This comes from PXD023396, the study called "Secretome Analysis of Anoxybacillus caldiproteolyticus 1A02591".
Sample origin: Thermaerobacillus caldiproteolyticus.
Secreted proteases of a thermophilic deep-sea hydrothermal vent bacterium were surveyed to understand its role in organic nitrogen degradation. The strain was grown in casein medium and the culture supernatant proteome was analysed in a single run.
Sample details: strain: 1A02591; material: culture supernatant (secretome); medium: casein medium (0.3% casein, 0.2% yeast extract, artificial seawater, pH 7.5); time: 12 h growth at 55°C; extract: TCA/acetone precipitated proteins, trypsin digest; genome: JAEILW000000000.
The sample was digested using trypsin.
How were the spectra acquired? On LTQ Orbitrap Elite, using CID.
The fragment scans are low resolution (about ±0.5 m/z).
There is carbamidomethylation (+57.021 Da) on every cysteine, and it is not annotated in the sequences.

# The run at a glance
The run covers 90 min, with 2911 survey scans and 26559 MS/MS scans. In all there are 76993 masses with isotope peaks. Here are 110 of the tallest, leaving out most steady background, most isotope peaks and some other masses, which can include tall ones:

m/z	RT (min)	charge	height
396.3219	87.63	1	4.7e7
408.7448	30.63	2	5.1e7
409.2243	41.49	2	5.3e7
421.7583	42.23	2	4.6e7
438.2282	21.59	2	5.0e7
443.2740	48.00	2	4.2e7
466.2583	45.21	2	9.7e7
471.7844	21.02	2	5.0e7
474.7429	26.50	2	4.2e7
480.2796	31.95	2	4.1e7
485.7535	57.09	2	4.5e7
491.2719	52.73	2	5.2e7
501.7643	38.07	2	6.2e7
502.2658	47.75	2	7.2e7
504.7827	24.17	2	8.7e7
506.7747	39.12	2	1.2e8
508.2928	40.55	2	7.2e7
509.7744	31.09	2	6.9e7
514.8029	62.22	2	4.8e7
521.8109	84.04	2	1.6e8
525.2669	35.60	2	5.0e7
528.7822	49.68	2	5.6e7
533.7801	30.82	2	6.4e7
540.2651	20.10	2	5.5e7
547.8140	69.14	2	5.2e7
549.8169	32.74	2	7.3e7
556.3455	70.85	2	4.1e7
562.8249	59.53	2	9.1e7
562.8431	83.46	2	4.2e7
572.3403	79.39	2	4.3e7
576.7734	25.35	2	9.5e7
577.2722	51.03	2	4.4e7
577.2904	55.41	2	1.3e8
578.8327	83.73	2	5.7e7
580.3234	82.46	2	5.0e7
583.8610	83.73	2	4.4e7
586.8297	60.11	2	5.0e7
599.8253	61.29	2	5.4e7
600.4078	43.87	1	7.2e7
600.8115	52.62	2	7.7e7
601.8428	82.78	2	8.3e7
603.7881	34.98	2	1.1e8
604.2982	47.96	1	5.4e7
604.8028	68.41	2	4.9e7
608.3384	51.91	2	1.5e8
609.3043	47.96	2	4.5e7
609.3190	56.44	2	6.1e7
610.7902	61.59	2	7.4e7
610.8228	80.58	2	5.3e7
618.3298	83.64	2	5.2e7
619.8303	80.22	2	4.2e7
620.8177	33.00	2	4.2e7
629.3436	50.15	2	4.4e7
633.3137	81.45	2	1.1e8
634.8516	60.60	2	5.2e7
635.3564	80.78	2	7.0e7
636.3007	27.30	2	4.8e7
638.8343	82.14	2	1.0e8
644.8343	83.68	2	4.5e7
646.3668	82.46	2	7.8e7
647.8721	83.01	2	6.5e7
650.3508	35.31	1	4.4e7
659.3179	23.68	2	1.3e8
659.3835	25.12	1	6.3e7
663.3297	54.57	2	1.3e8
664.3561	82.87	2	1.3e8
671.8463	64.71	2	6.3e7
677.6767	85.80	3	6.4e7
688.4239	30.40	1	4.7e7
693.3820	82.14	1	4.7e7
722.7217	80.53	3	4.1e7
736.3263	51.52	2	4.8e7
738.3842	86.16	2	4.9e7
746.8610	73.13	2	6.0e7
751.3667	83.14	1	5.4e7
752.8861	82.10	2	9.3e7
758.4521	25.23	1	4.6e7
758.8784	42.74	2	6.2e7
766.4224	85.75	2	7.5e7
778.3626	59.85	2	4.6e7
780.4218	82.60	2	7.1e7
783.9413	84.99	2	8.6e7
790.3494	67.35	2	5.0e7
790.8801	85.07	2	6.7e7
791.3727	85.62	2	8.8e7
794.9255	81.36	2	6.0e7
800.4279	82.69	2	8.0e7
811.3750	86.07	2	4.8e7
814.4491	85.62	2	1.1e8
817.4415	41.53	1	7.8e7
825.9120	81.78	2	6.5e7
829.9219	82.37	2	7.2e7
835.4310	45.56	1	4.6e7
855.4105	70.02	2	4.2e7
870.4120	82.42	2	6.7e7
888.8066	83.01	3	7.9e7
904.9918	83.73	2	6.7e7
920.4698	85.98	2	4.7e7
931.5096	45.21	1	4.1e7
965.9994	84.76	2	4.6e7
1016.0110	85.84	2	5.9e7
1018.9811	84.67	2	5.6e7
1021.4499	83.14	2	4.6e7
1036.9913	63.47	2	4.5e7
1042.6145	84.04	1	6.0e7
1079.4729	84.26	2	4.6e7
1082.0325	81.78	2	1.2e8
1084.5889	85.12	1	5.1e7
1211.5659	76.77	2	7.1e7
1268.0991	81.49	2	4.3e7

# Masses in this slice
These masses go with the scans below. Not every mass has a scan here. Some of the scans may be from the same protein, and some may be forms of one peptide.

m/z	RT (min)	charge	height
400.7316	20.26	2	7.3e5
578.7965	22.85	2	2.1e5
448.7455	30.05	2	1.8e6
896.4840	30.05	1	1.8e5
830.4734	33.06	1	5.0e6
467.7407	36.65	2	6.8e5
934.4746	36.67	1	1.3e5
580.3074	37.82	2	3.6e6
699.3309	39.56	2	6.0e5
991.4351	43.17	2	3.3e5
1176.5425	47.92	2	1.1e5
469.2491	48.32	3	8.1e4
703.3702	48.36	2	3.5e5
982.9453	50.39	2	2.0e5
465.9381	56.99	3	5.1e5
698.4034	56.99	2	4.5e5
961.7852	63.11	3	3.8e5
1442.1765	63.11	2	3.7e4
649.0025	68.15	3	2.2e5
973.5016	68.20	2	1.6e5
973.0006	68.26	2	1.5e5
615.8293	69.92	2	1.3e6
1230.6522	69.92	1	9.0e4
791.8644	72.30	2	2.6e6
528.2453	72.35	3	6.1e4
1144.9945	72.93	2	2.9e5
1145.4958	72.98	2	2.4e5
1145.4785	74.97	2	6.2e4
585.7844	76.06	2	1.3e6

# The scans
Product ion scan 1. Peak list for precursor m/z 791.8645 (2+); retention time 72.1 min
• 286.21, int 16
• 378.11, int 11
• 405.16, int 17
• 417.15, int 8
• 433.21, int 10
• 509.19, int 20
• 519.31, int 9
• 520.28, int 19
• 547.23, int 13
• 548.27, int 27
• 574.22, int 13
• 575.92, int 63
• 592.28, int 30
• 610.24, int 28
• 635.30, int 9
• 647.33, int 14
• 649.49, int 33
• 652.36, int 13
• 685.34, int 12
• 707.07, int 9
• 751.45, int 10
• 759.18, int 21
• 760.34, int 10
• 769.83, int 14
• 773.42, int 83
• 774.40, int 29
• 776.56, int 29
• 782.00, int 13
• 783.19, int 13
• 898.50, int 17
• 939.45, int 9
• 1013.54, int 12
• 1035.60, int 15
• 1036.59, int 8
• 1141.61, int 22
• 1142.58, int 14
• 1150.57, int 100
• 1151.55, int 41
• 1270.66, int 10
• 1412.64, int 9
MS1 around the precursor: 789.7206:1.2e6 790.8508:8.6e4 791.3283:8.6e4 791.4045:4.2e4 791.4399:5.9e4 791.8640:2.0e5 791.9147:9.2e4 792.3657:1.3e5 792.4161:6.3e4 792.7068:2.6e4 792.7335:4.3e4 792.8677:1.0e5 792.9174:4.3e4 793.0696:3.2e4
Annotated peaks: 519.31 y5; 647.33 y7 +AG; 939.45 y9 +YE; 1150.57 y11 +PN; 575.92 y11(2+); 649.49 y12(2+) +F; 1412.64 y13 +D; 707.07 y13(2+); 286.21 b3 +AVD; 433.21 b4 +F; 405.16 a4
Ranking:
1. AVDFPNYEAGSMGPK (99%)
Source protein: Glucose-6-phosphate 1-dehydrogenase (zwf, A0A7V9Z3F2, Thermaerobacillus caldiproteolyticus)

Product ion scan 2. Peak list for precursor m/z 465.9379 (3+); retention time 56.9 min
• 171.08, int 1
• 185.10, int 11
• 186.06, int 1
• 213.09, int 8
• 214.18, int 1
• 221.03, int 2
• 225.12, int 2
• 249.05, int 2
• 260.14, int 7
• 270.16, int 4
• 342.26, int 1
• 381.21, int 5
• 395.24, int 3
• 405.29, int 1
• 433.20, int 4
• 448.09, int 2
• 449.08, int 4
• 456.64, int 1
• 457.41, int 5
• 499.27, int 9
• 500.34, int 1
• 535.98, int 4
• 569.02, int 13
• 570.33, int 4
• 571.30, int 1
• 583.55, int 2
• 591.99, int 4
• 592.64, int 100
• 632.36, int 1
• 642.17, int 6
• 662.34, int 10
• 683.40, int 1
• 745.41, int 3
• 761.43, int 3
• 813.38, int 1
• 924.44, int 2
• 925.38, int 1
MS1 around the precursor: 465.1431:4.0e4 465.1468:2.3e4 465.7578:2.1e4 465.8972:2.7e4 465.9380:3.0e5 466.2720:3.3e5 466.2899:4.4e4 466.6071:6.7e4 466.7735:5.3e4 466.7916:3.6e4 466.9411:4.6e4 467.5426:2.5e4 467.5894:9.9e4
Annotated peaks: 260.14 y2 +LK; 813.38 y7; 535.98 y9(2+) +EK; 592.64 y10(2+) +I; 395.24 y10(3+); 642.17 y11(2+) +V; 213.09 b2 +LV; 662.34 b6-18; 185.10 a2; 569.02 b10(2+) or y5
Ranking:
1. LVIEKPFGHDLK (95%)
Source protein: Glucose-6-phosphate 1-dehydrogenase (zwf, A0A7V9Z3F2, Thermaerobacillus caldiproteolyticus)

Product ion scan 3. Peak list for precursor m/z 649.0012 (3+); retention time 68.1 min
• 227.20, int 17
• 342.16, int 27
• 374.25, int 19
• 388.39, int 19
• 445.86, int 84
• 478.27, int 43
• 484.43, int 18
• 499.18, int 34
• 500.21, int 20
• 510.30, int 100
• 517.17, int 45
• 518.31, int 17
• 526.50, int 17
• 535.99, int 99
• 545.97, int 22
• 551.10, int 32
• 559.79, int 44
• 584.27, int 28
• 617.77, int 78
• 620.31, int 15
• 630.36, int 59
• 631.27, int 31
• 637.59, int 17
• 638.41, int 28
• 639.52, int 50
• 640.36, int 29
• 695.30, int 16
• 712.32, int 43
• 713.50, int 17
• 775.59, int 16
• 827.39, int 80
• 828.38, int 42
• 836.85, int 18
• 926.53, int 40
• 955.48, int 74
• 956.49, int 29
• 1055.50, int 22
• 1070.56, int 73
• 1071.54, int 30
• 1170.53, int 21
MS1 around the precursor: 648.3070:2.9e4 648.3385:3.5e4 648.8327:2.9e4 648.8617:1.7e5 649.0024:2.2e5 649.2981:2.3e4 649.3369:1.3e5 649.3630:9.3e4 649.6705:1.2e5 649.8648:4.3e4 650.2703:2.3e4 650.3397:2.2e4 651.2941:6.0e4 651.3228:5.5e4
Annotated peaks: 584.27 y4; 712.32 y5 +Q; 827.39 y6 +D; 926.53 y7 +V; 1055.50 y8 +E; 1170.53 y9 +D; 638.41 b6; 388.39 b7(2+) +H; 445.86 b8(2+) +D; 510.30 b9(2+) +E; 559.79 b10(2+) +V; 617.77 b11(2+) +D; 836.85 b14(2+) +QYF; 695.30 y5-17; 620.31 b6-18; 713.50 y5 13C; 828.38 y6 13C
Ranking:
1. ALRPISHDEVDQYFVR (99%)
Source protein: Glucose-6-phosphate 1-dehydrogenase (zwf, A0A7V9Z3F2, Thermaerobacillus caldiproteolyticus)

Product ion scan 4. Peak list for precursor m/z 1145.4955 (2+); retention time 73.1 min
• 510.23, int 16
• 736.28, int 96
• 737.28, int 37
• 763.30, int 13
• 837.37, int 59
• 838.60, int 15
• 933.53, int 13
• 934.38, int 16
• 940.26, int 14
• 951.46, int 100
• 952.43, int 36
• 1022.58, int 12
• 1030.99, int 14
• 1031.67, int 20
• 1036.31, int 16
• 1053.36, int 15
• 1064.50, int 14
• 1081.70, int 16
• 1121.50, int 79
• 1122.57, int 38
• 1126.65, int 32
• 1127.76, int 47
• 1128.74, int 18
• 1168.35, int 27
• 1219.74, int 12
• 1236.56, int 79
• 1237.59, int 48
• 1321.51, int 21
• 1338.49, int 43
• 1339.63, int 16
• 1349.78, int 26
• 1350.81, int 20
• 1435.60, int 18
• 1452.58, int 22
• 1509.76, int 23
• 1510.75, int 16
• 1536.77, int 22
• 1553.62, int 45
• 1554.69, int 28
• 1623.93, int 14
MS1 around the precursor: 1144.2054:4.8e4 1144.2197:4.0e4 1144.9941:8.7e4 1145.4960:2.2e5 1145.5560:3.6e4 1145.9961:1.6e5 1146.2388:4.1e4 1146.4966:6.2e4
Annotated peaks: 510.23 y4; 736.28 y6 +PE; 837.37 y7 +T; 951.46 y8 +N; 1064.50 y9 +I; 1121.50 y10 +G; 1236.56 y11 +D; 1349.78 y12 +I; 1509.76 y13 +C; 1030.99 y17(2+); 940.26 b7; 1053.36 b8 +I; 1168.35 b9 +D; 1338.49 b11 +GI; 1452.58 b12 +N; 1553.62 b13 +T; 934.38 y8-17; 763.30 b6-17; 1036.31 b8-17; 1321.51 b11-17; 1435.60 b12-17; 737.28 y6 13C; 952.43 y8 13C; 1122.57 y10 13C; 1237.59 y11 13C; 1339.63 b11 13C; 1350.81 y12 13C; 1510.75 y13 13C; 1554.69 b13 13C
Ranking:
1. LDYCNNCIDGINTPEAYEK with an M+1 precursor (99%)
Source protein: Glucose-6-phosphate 1-dehydrogenase (zwf, A0A7V9Z3F2, Thermaerobacillus caldiproteolyticus)

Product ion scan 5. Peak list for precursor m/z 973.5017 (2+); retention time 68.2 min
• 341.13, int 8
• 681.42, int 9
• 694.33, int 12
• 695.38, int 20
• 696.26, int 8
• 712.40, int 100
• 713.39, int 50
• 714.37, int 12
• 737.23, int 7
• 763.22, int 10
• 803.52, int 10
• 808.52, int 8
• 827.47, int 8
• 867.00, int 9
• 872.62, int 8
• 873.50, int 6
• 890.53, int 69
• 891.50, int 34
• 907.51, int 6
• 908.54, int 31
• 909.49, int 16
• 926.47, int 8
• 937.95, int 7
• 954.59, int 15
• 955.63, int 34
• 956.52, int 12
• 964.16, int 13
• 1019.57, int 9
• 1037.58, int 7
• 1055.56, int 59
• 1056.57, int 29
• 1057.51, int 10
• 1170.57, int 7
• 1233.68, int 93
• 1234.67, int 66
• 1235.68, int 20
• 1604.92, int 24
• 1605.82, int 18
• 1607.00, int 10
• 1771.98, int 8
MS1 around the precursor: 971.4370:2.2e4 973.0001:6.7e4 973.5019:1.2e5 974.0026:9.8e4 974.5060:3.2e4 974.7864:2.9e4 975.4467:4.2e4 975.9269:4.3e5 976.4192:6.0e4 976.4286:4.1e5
Annotated peaks: 712.40 y5; 827.47 y6 +D; 926.47 y7 +V; 1055.56 y8 +E; 1170.57 y9 +D; 1604.92 y13; 937.95 y15(2+) +LR; 341.13 b3 +ALR; 890.53 b8; 1019.57 b9 +E; 1233.68 b11 +VD; 681.42 b12(2+) +Q; 763.22 b13(2+) +Y; 694.33 y5-18; 695.38 y5-17; 908.54 y7-18; 1037.58 y8-18; 964.16 parent-18(2+); 696.26 y5-17 13C; 713.39 y5 13C; 891.50 b8 13C; 1056.57 y8 13C; 1234.67 b11 13C; 1605.82 y13 13C
Ranking:
1. ALRPISHDEVDQYFVR with an M+1 precursor (99%)
Source protein: Glucose-6-phosphate 1-dehydrogenase (zwf, A0A7V9Z3F2, Thermaerobacillus caldiproteolyticus)

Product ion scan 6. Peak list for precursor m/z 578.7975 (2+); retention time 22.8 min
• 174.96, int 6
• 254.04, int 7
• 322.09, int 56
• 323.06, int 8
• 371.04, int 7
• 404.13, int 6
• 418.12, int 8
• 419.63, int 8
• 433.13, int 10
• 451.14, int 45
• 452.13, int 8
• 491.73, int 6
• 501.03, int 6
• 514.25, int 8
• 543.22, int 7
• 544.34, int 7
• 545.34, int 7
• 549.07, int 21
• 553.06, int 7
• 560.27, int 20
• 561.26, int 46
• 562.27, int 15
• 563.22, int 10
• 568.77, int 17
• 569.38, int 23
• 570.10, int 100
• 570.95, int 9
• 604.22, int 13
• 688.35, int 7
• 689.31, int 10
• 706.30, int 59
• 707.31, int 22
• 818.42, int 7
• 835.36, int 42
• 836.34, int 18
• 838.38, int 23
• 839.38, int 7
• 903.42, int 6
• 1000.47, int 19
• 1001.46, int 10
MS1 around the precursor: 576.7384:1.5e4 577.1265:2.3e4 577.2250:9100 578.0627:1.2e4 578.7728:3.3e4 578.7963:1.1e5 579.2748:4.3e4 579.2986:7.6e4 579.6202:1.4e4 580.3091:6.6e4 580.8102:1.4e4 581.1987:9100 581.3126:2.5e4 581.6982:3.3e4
Annotated peaks: 174.96 y1 +R; 322.09 y2 +F; 451.14 y3 +E; 903.42 y7; 1000.47 y8 +P; 254.04 b2 +RP; 706.30 b6; 835.36 b7 +E; 418.12 b7(2+); 433.13 y3-18; 688.35 b6-18; 689.31 b6-17; 818.42 b7-17; 570.10 parent-18(2+); 452.13 y3 13C; 707.31 b6 13C; 836.34 b7 13C; 1001.46 y8 13C
Ranking:
1. RPLSHDEFR (98%)
Source protein: Glucose-6-phosphate 1-dehydrogenase (zwf, A0A7V9Z3F2, Thermaerobacillus caldiproteolyticus)

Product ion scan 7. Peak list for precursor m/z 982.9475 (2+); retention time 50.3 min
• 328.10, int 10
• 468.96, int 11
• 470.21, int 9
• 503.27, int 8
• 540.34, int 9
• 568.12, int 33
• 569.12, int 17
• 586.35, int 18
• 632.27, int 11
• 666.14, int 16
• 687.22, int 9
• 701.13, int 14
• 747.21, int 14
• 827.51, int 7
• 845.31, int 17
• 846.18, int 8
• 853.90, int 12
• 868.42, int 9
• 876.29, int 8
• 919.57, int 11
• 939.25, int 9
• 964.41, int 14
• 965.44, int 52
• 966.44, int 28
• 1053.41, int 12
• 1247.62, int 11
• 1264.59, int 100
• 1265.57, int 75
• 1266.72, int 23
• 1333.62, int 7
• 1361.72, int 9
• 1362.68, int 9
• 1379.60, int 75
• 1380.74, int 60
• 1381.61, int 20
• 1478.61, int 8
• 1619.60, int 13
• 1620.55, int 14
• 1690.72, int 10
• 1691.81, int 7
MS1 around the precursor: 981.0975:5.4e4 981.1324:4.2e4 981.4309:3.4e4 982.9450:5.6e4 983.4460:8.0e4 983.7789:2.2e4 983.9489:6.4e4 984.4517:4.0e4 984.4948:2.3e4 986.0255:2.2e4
Annotated peaks: 966.44 y9; 1053.41 y10 +S; 1264.59 y12 +PN; 1379.60 y13 +D; 1478.61 y14 +V; 853.90 y16(2+) +NN; 586.35 b5; 701.13 b6 +D; 1690.72 b15; 503.27 y5-18; 1247.62 y12-17; 568.12 b5-18; 1265.57 y12 13C; 1380.74 y13 13C; 1691.81 b15 13C
Ranking:
1. EENNVDPNSNTETFVAGK (90%)
Source protein: Glucose-6-phosphate 1-dehydrogenase (zwf, A0A7V9Z3F2, Thermaerobacillus caldiproteolyticus)

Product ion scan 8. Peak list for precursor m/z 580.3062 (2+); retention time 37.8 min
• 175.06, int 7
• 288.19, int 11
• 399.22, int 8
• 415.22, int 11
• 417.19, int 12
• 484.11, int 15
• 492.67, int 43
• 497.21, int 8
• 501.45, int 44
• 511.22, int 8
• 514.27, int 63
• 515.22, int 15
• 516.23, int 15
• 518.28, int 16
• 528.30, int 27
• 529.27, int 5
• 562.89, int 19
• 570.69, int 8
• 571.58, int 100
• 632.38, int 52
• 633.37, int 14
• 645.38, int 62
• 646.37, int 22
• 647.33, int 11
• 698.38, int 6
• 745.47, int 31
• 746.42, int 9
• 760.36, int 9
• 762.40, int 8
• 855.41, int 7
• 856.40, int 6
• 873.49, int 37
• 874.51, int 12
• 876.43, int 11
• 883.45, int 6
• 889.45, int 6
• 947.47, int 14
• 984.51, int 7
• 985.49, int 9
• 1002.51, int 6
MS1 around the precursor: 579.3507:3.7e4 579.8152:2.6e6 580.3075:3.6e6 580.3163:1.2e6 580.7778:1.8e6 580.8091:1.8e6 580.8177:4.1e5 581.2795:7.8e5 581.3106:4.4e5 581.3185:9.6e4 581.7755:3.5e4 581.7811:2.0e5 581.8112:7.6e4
Annotated peaks: 175.06 y1 +R; 288.19 y2 +I; 417.19 y3 +E; 518.28 y4 +T; 632.38 y5 +N; 745.47 y6 +L; 873.49 y7 +Q; 501.45 y8(2+) +Q; 415.22 b4; 528.30 b5 +L; 985.49 b9; 399.22 y3-18; 984.51 y8-17; 511.22 b5-17; 571.58 parent-18(2+); 529.27 b5 13C; 633.37 y5 13C; 746.42 y6 13C; 874.51 y7 13C
Ranking:
1. SAQQLNTEIR (99%)
Source protein: Glucose-6-phosphate 1-dehydrogenase (zwf, A0A7V9Z3F2, Thermaerobacillus caldiproteolyticus)

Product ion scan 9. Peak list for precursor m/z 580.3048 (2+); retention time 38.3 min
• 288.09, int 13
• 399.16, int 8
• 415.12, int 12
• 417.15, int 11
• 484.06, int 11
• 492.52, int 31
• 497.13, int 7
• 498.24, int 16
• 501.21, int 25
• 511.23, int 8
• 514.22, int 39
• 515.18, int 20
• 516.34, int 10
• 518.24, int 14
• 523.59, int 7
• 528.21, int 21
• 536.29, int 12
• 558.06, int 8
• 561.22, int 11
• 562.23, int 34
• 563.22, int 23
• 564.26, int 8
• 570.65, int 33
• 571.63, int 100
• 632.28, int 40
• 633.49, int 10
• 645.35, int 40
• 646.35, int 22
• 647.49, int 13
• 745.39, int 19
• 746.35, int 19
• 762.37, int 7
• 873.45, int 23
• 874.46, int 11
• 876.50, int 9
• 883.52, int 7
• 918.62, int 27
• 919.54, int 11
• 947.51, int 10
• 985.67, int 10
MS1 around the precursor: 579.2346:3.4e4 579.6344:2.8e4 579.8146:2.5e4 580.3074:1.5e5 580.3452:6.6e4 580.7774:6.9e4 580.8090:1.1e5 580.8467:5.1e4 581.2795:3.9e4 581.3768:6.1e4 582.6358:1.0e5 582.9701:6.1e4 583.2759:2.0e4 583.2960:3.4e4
The same precursor as scan 8. Recurring here: scan 8's b4, b5, y2, y3, y4, y5, y6 and y7.
Annotated peaks: 288.09 y2 +IR; 417.15 y3 +E; 518.24 y4 +T; 632.28 y5 +N; 745.39 y6 +L; 873.45 y7 +Q; 415.12 b4; 528.21 b5 +L; 399.16 y3-18; 511.23 b5-17; 501.21 y4-17 or y8(2+); 571.63 parent-18(2+); 874.46 y7 13C
Ranking:
1. SAQQLNTEIR (99%)
Source protein: Glucose-6-phosphate 1-dehydrogenase (zwf, A0A7V9Z3F2, Thermaerobacillus caldiproteolyticus)

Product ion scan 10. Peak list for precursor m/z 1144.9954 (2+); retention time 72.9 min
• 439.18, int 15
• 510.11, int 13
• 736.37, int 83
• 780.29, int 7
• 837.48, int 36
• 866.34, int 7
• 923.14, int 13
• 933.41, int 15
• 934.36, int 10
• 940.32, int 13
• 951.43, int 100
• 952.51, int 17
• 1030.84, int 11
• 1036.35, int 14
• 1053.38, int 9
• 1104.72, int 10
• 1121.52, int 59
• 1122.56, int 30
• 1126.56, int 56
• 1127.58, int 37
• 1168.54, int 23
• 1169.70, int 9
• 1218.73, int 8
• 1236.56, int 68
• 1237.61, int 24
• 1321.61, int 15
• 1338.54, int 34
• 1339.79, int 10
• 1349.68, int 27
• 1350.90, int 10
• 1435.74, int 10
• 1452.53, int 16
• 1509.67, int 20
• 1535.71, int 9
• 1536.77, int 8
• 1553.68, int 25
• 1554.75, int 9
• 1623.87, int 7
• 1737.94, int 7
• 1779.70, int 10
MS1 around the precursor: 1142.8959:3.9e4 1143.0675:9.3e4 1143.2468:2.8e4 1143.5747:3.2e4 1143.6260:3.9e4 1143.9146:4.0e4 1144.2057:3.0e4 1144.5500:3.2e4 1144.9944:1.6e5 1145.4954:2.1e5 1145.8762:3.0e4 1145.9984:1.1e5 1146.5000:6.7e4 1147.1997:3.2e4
Annotated peaks: 439.18 y3 +YEK; 510.11 y4 +A; 736.37 y6 +PE; 837.48 y7 +T; 951.43 y8 +N; 1121.52 y10 +GI; 1236.56 y11 +D; 1349.68 y12 +I; 1509.67 y13 +C; 1623.87 y14 +N; 1737.94 y15 +N; 1030.84 y17(2+) +YC; 780.29 b6; 940.32 b7 +C; 1053.38 b8 +I; 1168.54 b9 +D; 1338.54 b11 +GI; 1452.53 b12 +N; 1553.68 b13 +T; 1779.70 b15 +PE; 933.41 y8-18; 1036.35 b8-17; 1535.71 b13-18; 952.51 y8 13C; 1122.56 y10 13C; 1169.70 b9 13C; 1237.61 y11 13C; 1536.77 b13-18 13C; 1554.75 b13 13C
Ranking:
1. LDYCNNCIDGINTPEAYEK (99%)
Source protein: Glucose-6-phosphate 1-dehydrogenase (zwf, A0A7V9Z3F2, Thermaerobacillus caldiproteolyticus)

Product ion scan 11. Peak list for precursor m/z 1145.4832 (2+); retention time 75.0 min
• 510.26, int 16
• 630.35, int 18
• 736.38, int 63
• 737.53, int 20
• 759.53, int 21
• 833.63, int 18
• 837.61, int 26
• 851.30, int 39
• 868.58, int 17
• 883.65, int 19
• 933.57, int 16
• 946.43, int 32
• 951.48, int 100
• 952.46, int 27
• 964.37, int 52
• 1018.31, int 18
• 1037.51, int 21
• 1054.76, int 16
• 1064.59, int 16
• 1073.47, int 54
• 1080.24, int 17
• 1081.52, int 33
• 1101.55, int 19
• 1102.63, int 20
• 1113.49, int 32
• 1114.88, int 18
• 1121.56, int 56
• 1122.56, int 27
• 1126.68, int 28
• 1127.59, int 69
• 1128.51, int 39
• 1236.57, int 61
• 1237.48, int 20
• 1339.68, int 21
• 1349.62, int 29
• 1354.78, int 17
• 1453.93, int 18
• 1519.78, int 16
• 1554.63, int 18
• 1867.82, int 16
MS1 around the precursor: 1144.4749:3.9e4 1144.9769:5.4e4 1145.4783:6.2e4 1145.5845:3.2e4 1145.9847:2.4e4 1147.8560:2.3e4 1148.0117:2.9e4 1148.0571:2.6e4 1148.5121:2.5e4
Compared with scan 10, the neutral mass is about 0.98 Da heavier. Recurring here: that scan's y4, y6, y7, y8, y10, y11 and y12.
Annotated peaks: 510.26 y4; 736.38 y6 +PE; 837.61 y7 +T; 951.48 y8 +N; 1064.59 y9 +I; 1121.56 y10 +G; 1236.57 y11 +D; 1349.62 y12 +I; 1339.68 b11; 1554.63 b13 +NT; 1037.51 b8-17; 737.53 y6 13C; 952.46 y8 13C; 1122.56 y10 13C; 1237.48 y11 13C
Ranking:
1. LDYCN(deam)NCIDGINTPEAYEK (50%)
2. LDYCNN(deam)CIDGINTPEAYEK (35%)
Source protein: Glucose-6-phosphate 1-dehydrogenase (zwf, A0A7V9Z3F2, Thermaerobacillus caldiproteolyticus)

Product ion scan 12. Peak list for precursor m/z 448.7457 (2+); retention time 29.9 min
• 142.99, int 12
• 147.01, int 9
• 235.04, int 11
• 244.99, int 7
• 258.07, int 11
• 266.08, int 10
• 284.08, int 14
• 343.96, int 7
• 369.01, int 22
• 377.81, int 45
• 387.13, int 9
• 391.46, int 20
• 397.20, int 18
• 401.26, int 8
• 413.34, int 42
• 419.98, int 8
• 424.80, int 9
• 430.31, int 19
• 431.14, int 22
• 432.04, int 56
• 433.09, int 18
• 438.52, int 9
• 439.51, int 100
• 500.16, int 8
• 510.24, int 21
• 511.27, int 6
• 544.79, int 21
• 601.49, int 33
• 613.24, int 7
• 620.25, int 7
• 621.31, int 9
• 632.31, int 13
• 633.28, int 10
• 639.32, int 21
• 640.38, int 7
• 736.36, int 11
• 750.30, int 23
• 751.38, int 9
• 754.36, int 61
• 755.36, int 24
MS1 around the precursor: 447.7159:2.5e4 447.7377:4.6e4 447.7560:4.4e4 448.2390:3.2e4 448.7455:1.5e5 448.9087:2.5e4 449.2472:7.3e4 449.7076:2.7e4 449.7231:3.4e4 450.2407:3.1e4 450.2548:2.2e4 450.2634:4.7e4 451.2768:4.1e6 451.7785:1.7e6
Annotated peaks: 147.01 y1 +K; 284.08 y2 +H; 397.20 y3 +L; 510.24 y4 +L; 639.32 y5 +E; 754.36 y6 +D; 377.81 y6(2+); 413.34 y7(2+) +A; 142.99 b2 +AA; 258.07 b3 +D; 387.13 b4 +E; 500.16 b5 +L; 613.24 b6 +L; 750.30 b7 +H; 266.08 y2-18; 621.31 y5-18; 736.36 y6-18; 439.51 parent-18(2+); 511.27 y4 13C; 640.38 y5 13C; 751.38 b7 13C; 755.36 y6 13C
Ranking:
1. AADELLHK (99%)
Source protein: Glucose-6-phosphate 1-dehydrogenase (zwf, A0A7V9Z3F2, Thermaerobacillus caldiproteolyticus)

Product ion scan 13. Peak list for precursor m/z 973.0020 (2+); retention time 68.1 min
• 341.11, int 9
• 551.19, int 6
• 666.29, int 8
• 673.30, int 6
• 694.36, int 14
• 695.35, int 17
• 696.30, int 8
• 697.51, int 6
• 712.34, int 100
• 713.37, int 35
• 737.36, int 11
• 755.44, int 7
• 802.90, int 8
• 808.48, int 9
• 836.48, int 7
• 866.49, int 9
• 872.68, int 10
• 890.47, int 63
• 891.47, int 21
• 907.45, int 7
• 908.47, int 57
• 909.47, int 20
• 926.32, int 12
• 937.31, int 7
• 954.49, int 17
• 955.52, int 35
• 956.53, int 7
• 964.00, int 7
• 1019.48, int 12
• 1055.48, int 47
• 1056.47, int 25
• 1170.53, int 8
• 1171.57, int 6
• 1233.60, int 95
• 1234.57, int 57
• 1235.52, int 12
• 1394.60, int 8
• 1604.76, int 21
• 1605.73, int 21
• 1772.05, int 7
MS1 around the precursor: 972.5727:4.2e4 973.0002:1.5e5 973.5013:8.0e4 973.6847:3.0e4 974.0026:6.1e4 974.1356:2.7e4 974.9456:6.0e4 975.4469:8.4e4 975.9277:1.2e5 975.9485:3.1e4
The same neutral mass as scan 3, in a different charge state and at about the same time. Recurring here: scan 3's b14(2+), y5, y7, y8 and y9.
Annotated peaks: 712.34 y5; 926.32 y7 +VD; 1055.48 y8 +E; 1170.53 y9 +D; 1394.60 y11 +SH; 1604.76 y13 +PI; 802.90 y13(2+); 937.31 y15(2+) +LR; 341.11 b3 +ALR; 551.19 b5 +PI; 890.47 b8 +SHD; 1019.48 b9 +E; 1233.60 b11 +VD; 836.48 b14(2+) +QYF; 694.36 y5-18; 695.35 y5-17; 908.47 y7-18; 964.00 parent-18(2+); 696.30 y5-17 13C; 713.37 y5 13C; 891.47 b8 13C; 909.47 y7-18 13C; 1056.47 y8 13C; 1171.57 y9 13C; 1234.57 b11 13C; 1605.73 y13 13C
Ranking:
1. ALRPISHDEVDQYFVR (99%)
Source protein: Glucose-6-phosphate 1-dehydrogenase (zwf, A0A7V9Z3F2, Thermaerobacillus caldiproteolyticus)

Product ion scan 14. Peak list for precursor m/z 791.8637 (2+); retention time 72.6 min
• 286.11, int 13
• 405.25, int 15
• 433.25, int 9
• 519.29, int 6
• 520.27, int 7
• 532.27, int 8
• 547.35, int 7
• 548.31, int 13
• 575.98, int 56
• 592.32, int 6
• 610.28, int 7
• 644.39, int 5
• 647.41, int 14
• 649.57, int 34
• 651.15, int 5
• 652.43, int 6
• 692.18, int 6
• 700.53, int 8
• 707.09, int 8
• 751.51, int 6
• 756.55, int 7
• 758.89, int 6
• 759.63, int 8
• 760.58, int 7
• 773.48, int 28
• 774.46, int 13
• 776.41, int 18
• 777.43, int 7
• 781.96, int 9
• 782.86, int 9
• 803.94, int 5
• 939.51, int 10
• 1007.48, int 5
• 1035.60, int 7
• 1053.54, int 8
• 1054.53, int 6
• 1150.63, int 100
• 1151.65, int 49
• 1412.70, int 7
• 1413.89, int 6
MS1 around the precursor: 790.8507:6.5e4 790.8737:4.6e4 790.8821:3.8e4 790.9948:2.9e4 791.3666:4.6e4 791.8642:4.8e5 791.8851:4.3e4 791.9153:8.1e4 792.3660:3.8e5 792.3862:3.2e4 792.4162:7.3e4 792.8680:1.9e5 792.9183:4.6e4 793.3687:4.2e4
Same precursor as scan 1. The peaks in common include scan 1's y5, y7, y9, y11, y11(2+), y12(2+), y13 and y13(2+).
Annotated peaks: 519.29 y5; 647.41 y7 +AG; 776.41 y8 +E; 939.51 y9 +Y; 1053.54 y10 +N; 1150.63 y11 +P; 575.98 y11(2+); 649.57 y12(2+) +F; 1412.70 y13 +D; 707.09 y13(2+); 756.55 y14(2+) +V; 286.11 b3 +AVD; 433.25 b4 +F; 644.39 b6 +PN; 1007.48 b9 +YEA; 1035.60 y10-18; 405.25 a4; 782.86 parent-18(2+); 777.43 y8 13C; 1054.53 y10 13C; 1413.89 y13 13C
Ranking:
1. AVDFPNYEAGSMGPK (99%)
Source protein: Glucose-6-phosphate 1-dehydrogenase (zwf, A0A7V9Z3F2, Thermaerobacillus caldiproteolyticus)

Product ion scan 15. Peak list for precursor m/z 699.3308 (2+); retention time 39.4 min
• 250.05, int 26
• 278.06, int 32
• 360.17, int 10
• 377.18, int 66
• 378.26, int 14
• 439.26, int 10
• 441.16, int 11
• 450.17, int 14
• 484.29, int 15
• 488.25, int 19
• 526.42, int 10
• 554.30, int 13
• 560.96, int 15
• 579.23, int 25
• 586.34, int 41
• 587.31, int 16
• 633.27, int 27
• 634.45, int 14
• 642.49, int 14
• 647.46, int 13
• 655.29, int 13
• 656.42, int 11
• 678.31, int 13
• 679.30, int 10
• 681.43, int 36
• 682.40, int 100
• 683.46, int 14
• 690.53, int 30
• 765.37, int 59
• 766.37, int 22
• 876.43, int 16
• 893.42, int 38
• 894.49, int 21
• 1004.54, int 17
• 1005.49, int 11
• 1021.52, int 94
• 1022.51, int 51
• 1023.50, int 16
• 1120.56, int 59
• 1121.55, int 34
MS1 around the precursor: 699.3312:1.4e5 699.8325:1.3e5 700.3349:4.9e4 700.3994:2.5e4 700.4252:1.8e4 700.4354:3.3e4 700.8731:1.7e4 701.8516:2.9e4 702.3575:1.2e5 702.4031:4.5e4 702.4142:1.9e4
Annotated peaks: 450.17 y4; 579.23 y5 +E; 678.31 y6 +V; 765.37 y7 +S; 893.42 y8 +Q; 1021.52 y9 +Q; 1120.56 y10 +V; 560.96 y10(2+); 642.49 y11(2+) +Y; 278.06 b2 +NY; 377.18 b3 +V; 633.27 b5 +QQ; 876.43 y8-17; 1004.54 y9-17; 360.17 b3-17; 488.25 b4-17; 250.05 a2; 690.53 parent-18(2+); 378.26 b3 13C; 634.45 b5 13C; 766.37 y7 13C; 894.49 y8 13C; 1005.49 y9-17 13C; 1022.51 y9 13C; 1121.55 y10 13C
Ranking:
1. NYVQQSVEDSTK (99%)
Source protein: Glucose-6-phosphate 1-dehydrogenase (zwf, A0A7V9Z3F2, Thermaerobacillus caldiproteolyticus)

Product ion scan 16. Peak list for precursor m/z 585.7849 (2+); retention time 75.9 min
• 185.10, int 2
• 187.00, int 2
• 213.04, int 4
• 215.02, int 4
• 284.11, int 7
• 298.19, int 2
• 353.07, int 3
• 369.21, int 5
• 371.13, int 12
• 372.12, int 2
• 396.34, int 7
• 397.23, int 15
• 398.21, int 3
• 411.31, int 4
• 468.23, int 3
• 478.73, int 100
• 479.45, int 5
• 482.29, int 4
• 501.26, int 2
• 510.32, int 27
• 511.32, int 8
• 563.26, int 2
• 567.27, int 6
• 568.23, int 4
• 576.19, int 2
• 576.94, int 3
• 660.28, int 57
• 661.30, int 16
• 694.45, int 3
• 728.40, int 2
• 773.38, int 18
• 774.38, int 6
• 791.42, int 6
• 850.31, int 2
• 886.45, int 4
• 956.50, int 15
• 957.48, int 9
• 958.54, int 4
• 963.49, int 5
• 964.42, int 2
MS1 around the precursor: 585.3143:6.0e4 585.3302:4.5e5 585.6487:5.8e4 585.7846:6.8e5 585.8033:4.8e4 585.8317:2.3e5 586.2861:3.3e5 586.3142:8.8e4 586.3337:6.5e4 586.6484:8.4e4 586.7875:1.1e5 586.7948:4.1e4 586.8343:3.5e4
Annotated peaks: nothing assigned
Ranking: none found

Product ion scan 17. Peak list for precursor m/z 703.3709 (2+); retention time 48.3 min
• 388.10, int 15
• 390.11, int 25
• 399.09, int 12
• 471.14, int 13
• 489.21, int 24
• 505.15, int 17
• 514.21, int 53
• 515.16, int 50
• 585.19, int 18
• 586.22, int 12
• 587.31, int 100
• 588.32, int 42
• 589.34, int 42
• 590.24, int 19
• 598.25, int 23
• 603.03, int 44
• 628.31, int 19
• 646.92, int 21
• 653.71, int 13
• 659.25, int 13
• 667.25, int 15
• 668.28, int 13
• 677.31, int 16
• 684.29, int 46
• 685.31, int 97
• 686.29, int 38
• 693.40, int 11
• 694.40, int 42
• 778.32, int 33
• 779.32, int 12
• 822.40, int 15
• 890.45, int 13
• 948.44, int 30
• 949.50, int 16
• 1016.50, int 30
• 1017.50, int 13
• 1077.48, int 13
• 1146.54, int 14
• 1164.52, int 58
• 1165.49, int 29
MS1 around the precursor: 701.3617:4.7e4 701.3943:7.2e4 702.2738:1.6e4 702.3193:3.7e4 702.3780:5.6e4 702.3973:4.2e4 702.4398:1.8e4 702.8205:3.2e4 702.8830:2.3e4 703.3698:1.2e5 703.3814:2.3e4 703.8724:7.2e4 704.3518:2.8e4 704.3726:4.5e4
Annotated peaks: 390.11 y3 +GWK; 505.15 y4 +N(deam); 677.31 y6 +AT; 778.32 y7 +T; 948.44 y9 +GL; 1077.48 y10 +E; 1164.52 y11 +S; 646.92 y12(2+) +K; 628.31 b6; 1016.50 b10; 659.25 y6-18; 1146.54 y11-18; 694.40 parent-18(2+); 779.32 y7 13C; 949.50 y9 13C; 1017.50 b10 13C; 1165.49 y11 13C
Ranking:
1. LKSEGLTATN(deam)GWK (98%)
Source protein: Glucose-6-phosphate 1-dehydrogenase (zwf, A0A7V9Z3F2, Thermaerobacillus caldiproteolyticus)

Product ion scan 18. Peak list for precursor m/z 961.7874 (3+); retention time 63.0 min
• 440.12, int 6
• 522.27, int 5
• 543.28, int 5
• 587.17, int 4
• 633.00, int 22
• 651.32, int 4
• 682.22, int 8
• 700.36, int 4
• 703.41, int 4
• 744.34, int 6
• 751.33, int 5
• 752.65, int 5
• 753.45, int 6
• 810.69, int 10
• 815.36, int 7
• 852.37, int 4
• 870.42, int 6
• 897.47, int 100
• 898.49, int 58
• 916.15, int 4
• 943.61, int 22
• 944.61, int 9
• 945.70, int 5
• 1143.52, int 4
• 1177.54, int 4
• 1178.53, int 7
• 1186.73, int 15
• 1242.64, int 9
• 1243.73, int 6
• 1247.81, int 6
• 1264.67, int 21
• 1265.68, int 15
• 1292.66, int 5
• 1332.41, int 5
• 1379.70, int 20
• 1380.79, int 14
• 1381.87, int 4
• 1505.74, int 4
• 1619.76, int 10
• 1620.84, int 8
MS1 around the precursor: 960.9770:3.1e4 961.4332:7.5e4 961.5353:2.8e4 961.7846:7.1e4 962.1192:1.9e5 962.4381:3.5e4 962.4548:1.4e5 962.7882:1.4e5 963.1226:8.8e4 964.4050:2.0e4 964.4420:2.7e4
Relative to scan 7, the neutral mass is about 918.46 Da heavier. The peaks in common include that scan's y12 and y13. Moved by the same mass: scan 7's b6 to 1619.76 (b14 here).
Annotated peaks: 751.33 y7; 852.37 y8 +T; 1264.67 y12; 633.00 y12(2+); 1379.70 y13 +D; 1242.64 y22(2+); 1177.54 b10; 703.41 b12(2+) +NN; 1619.76 b14 +VD; 810.69 b14(2+); 916.15 b16(2+) +PN; 1265.68 y12 13C; 1380.79 y13 13C; 1620.84 b14 13C
Ranking:
1. GNEVISYREENNVDPNSNTETFVAGK (90%)
Source protein: Glucose-6-phosphate 1-dehydrogenase (zwf, A0A7V9Z3F2, Thermaerobacillus caldiproteolyticus)

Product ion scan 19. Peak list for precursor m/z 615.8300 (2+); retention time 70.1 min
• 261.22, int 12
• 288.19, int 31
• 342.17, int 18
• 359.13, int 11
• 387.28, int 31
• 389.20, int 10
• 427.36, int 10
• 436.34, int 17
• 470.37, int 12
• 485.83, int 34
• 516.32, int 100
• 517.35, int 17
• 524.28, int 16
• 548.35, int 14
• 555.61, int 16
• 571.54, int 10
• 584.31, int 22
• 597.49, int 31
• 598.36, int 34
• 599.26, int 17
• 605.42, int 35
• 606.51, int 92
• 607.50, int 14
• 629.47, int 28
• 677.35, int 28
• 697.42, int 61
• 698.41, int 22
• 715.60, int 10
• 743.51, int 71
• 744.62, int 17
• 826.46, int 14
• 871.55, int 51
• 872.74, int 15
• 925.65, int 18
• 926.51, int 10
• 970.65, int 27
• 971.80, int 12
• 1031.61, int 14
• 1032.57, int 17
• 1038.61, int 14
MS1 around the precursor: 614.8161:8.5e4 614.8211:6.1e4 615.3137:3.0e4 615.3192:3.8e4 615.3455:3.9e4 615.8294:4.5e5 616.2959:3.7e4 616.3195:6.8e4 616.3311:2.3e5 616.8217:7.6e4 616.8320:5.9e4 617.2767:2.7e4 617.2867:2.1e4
Annotated peaks: 288.19 y2 +IR; 387.28 y3 +V; 516.32 y4 +E; 629.47 y5 +I; 743.51 y6 +N; 871.55 y7 +Q; 436.34 y7(2+); 970.65 y8 +V; 485.83 y8(2+); 261.22 b2 +EM; 342.17 b3-18; 470.37 b4-18; 584.31 b5-18; 697.42 b6-18; 826.46 b7-18; 1038.61 b9-18; 606.51 parent-18(2+); 517.35 y4 13C; 698.41 b6-18 13C; 744.62 y6 13C; 872.74 y7 13C; 971.80 y8 13C
Ranking:
1. EMVQNIEVIR (99%)
Source protein: Glucose-6-phosphate 1-dehydrogenase (zwf, A0A7V9Z3F2, Thermaerobacillus caldiproteolyticus)

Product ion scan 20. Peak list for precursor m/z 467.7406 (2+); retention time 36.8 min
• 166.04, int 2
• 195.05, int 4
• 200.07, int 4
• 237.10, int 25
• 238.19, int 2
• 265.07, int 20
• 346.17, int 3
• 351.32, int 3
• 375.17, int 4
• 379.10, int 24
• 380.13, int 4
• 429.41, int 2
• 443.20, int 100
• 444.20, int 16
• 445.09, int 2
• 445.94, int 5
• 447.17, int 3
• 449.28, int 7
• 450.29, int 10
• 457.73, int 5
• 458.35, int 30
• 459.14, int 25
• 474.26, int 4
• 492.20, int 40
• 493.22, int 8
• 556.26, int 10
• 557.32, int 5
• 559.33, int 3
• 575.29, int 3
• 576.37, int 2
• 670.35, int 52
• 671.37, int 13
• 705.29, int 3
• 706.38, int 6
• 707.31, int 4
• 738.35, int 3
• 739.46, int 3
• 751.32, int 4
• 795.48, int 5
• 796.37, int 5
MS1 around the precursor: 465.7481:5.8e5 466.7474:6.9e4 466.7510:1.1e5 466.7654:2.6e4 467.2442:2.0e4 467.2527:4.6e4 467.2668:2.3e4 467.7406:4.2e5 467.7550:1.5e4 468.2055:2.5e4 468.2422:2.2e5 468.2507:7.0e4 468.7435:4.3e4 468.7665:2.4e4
Annotated peaks: 346.17 y3 +GNR; 443.20 y4 +P; 556.26 y5 +I; 670.35 y6 +N; 265.07 b2 +TY; 379.10 b3 +N; 492.20 b4 +I; 474.26 b4-18; 237.10 a2; 380.13 b3 13C; 444.20 y4 13C; 493.22 b4 13C; 671.37 y6 13C
Ranking:
1. TYNIPGNR (98%)
Source protein: Glucose-6-phosphate 1-dehydrogenase (zwf, A0A7V9Z3F2, Thermaerobacillus caldiproteolyticus)

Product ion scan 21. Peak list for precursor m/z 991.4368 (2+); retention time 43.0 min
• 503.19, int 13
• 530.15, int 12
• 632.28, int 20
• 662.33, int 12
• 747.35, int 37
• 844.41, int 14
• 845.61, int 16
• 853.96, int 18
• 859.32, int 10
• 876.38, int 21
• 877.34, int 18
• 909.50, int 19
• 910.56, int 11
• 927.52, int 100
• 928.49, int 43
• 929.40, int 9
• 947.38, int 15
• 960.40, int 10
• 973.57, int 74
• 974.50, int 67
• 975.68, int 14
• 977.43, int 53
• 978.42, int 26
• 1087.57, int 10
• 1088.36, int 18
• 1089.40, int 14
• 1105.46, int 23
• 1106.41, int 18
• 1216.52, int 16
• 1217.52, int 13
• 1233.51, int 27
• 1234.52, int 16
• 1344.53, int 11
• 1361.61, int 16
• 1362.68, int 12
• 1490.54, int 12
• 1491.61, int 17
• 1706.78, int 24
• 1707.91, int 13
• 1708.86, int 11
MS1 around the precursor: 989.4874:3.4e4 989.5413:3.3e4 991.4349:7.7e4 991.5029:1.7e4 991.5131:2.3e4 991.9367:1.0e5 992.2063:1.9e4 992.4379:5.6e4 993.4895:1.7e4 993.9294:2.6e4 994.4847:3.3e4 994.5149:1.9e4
Annotated peaks: 503.19 y4; 632.28 y5 +E; 747.35 y6 +D; 876.38 y7 +E; 977.43 y8 +T; 1105.46 y9 +Q; 1233.51 y10 +Q; 1361.61 y11 +Q; 1490.54 y12 +E; 1706.78 y14 +SE; 853.96 y14(2+); 877.34 b7; 960.40 y8-17; 1216.52 y10-17; 1344.53 y11-17; 859.32 b7-18 or y7-17; 1088.36 b9-18 or y9-17; 978.42 y8 13C; 1234.52 y10 13C; 1362.68 y11 13C; 1707.91 y14 13C
Ranking:
1. FQSEEQQQTEDELQDK (99%)
Source protein: Beta-casein (CSN2, P02666, Bos taurus), a common contaminant

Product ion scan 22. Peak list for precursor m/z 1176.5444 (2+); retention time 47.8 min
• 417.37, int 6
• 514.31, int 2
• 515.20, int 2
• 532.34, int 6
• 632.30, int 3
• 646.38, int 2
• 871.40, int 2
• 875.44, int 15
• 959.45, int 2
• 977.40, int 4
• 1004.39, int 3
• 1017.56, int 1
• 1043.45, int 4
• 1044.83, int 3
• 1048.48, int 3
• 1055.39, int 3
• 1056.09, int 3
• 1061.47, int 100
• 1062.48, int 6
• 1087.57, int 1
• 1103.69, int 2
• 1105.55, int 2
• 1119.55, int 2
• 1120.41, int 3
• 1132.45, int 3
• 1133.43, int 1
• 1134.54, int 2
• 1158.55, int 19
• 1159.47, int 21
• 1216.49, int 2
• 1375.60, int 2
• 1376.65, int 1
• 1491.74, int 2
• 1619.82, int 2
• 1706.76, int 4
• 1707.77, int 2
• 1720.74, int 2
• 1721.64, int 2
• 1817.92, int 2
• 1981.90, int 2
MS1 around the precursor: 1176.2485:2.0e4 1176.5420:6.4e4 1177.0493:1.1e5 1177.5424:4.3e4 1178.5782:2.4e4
Relative to scan 21, the neutral mass is about 370.22 Da heavier. Recurring here: scan 21's y5, y8, y9 and y14.
Annotated peaks: 632.30 y5; 977.40 y8 +TED; 1105.55 y9 +Q; 1706.76 y14; 1981.90 y16 +FQ; 1055.39 y17(2+) +K; 646.38 b5; 1119.55 b9; 1375.60 b11 +QQ; 1720.74 b14 +TED; 959.45 y8-18; 1216.49 y10-17; 1376.65 b11 13C; 1707.77 y14 13C; 1721.64 b14 13C
Ranking:
1. IEKFQSEEQQQTEDELQDK (90%)
Source protein: Beta-casein (CSN2, P02666, Bos taurus), a common contaminant

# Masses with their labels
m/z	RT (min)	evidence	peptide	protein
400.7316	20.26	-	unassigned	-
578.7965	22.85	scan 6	RPLSHDEFR	zwf
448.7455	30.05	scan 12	AADELLHK	zwf
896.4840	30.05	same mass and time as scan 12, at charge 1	AADELLHK	zwf
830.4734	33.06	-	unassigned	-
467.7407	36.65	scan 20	TYNIPGNR	zwf
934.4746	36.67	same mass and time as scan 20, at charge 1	TYNIPGNR	zwf
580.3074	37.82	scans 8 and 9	SAQQLNTEIR	zwf
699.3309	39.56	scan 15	NYVQQSVEDSTK	zwf
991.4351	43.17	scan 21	FQSEEQQQTEDELQDK	CSN2 of Bos taurus, a contaminant
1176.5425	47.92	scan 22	IEKFQSEEQQQTEDELQDK	CSN2 of Bos taurus, a contaminant
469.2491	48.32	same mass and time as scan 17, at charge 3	LKSEGLTATN(deam)GWK	zwf
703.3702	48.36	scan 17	LKSEGLTATN(deam)GWK	zwf
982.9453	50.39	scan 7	EENNVDPNSNTETFVAGK	zwf
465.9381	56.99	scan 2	LVIEKPFGHDLK	zwf
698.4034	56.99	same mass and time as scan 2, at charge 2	LVIEKPFGHDLK	zwf
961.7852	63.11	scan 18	GNEVISYREENNVDPNSNTETFVAGK	zwf
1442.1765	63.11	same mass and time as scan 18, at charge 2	GNEVISYREENNVDPNSNTETFVAGK	zwf
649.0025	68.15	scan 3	ALRPISHDEVDQYFVR	zwf
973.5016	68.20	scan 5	ALRPISHDEVDQYFVR with an M+1 precursor	zwf
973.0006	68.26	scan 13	ALRPISHDEVDQYFVR	zwf
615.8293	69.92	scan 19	EMVQNIEVIR	zwf
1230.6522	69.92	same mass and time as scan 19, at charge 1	EMVQNIEVIR	zwf
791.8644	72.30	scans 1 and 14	AVDFPNYEAGSMGPK	zwf
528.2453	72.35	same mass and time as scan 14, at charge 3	AVDFPNYEAGSMGPK	zwf
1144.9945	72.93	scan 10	LDYCNNCIDGINTPEAYEK	zwf
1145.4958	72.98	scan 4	LDYCNNCIDGINTPEAYEK with an M+1 precursor	zwf
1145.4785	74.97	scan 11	LDYCN(deam)NCIDGINTPEAYEK (site uncertain)	zwf
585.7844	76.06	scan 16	unassigned	-

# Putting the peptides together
- Scans 1, 2, 3, 4, 5, 6, 7, 8, 9, 10, 11, 12, 13, 14, 15, 17, 18, 19 and 20: 13 peptides of Glucose-6-phosphate 1-dehydrogenase (zwf, A0A7V9Z3F2, Thermaerobacillus caldiproteolyticus). These scans cover residues 49-69, 107-114, 132-144, 146-167, 185-194, 273-288, 298-323, 405-423 and 461-483 of its 495 residues.
- Scans 21 and 22: 2 peptides of Beta-casein (CSN2, P02666, Bos taurus), a common contaminant. These scans cover residues 45-63 of its 224 residues.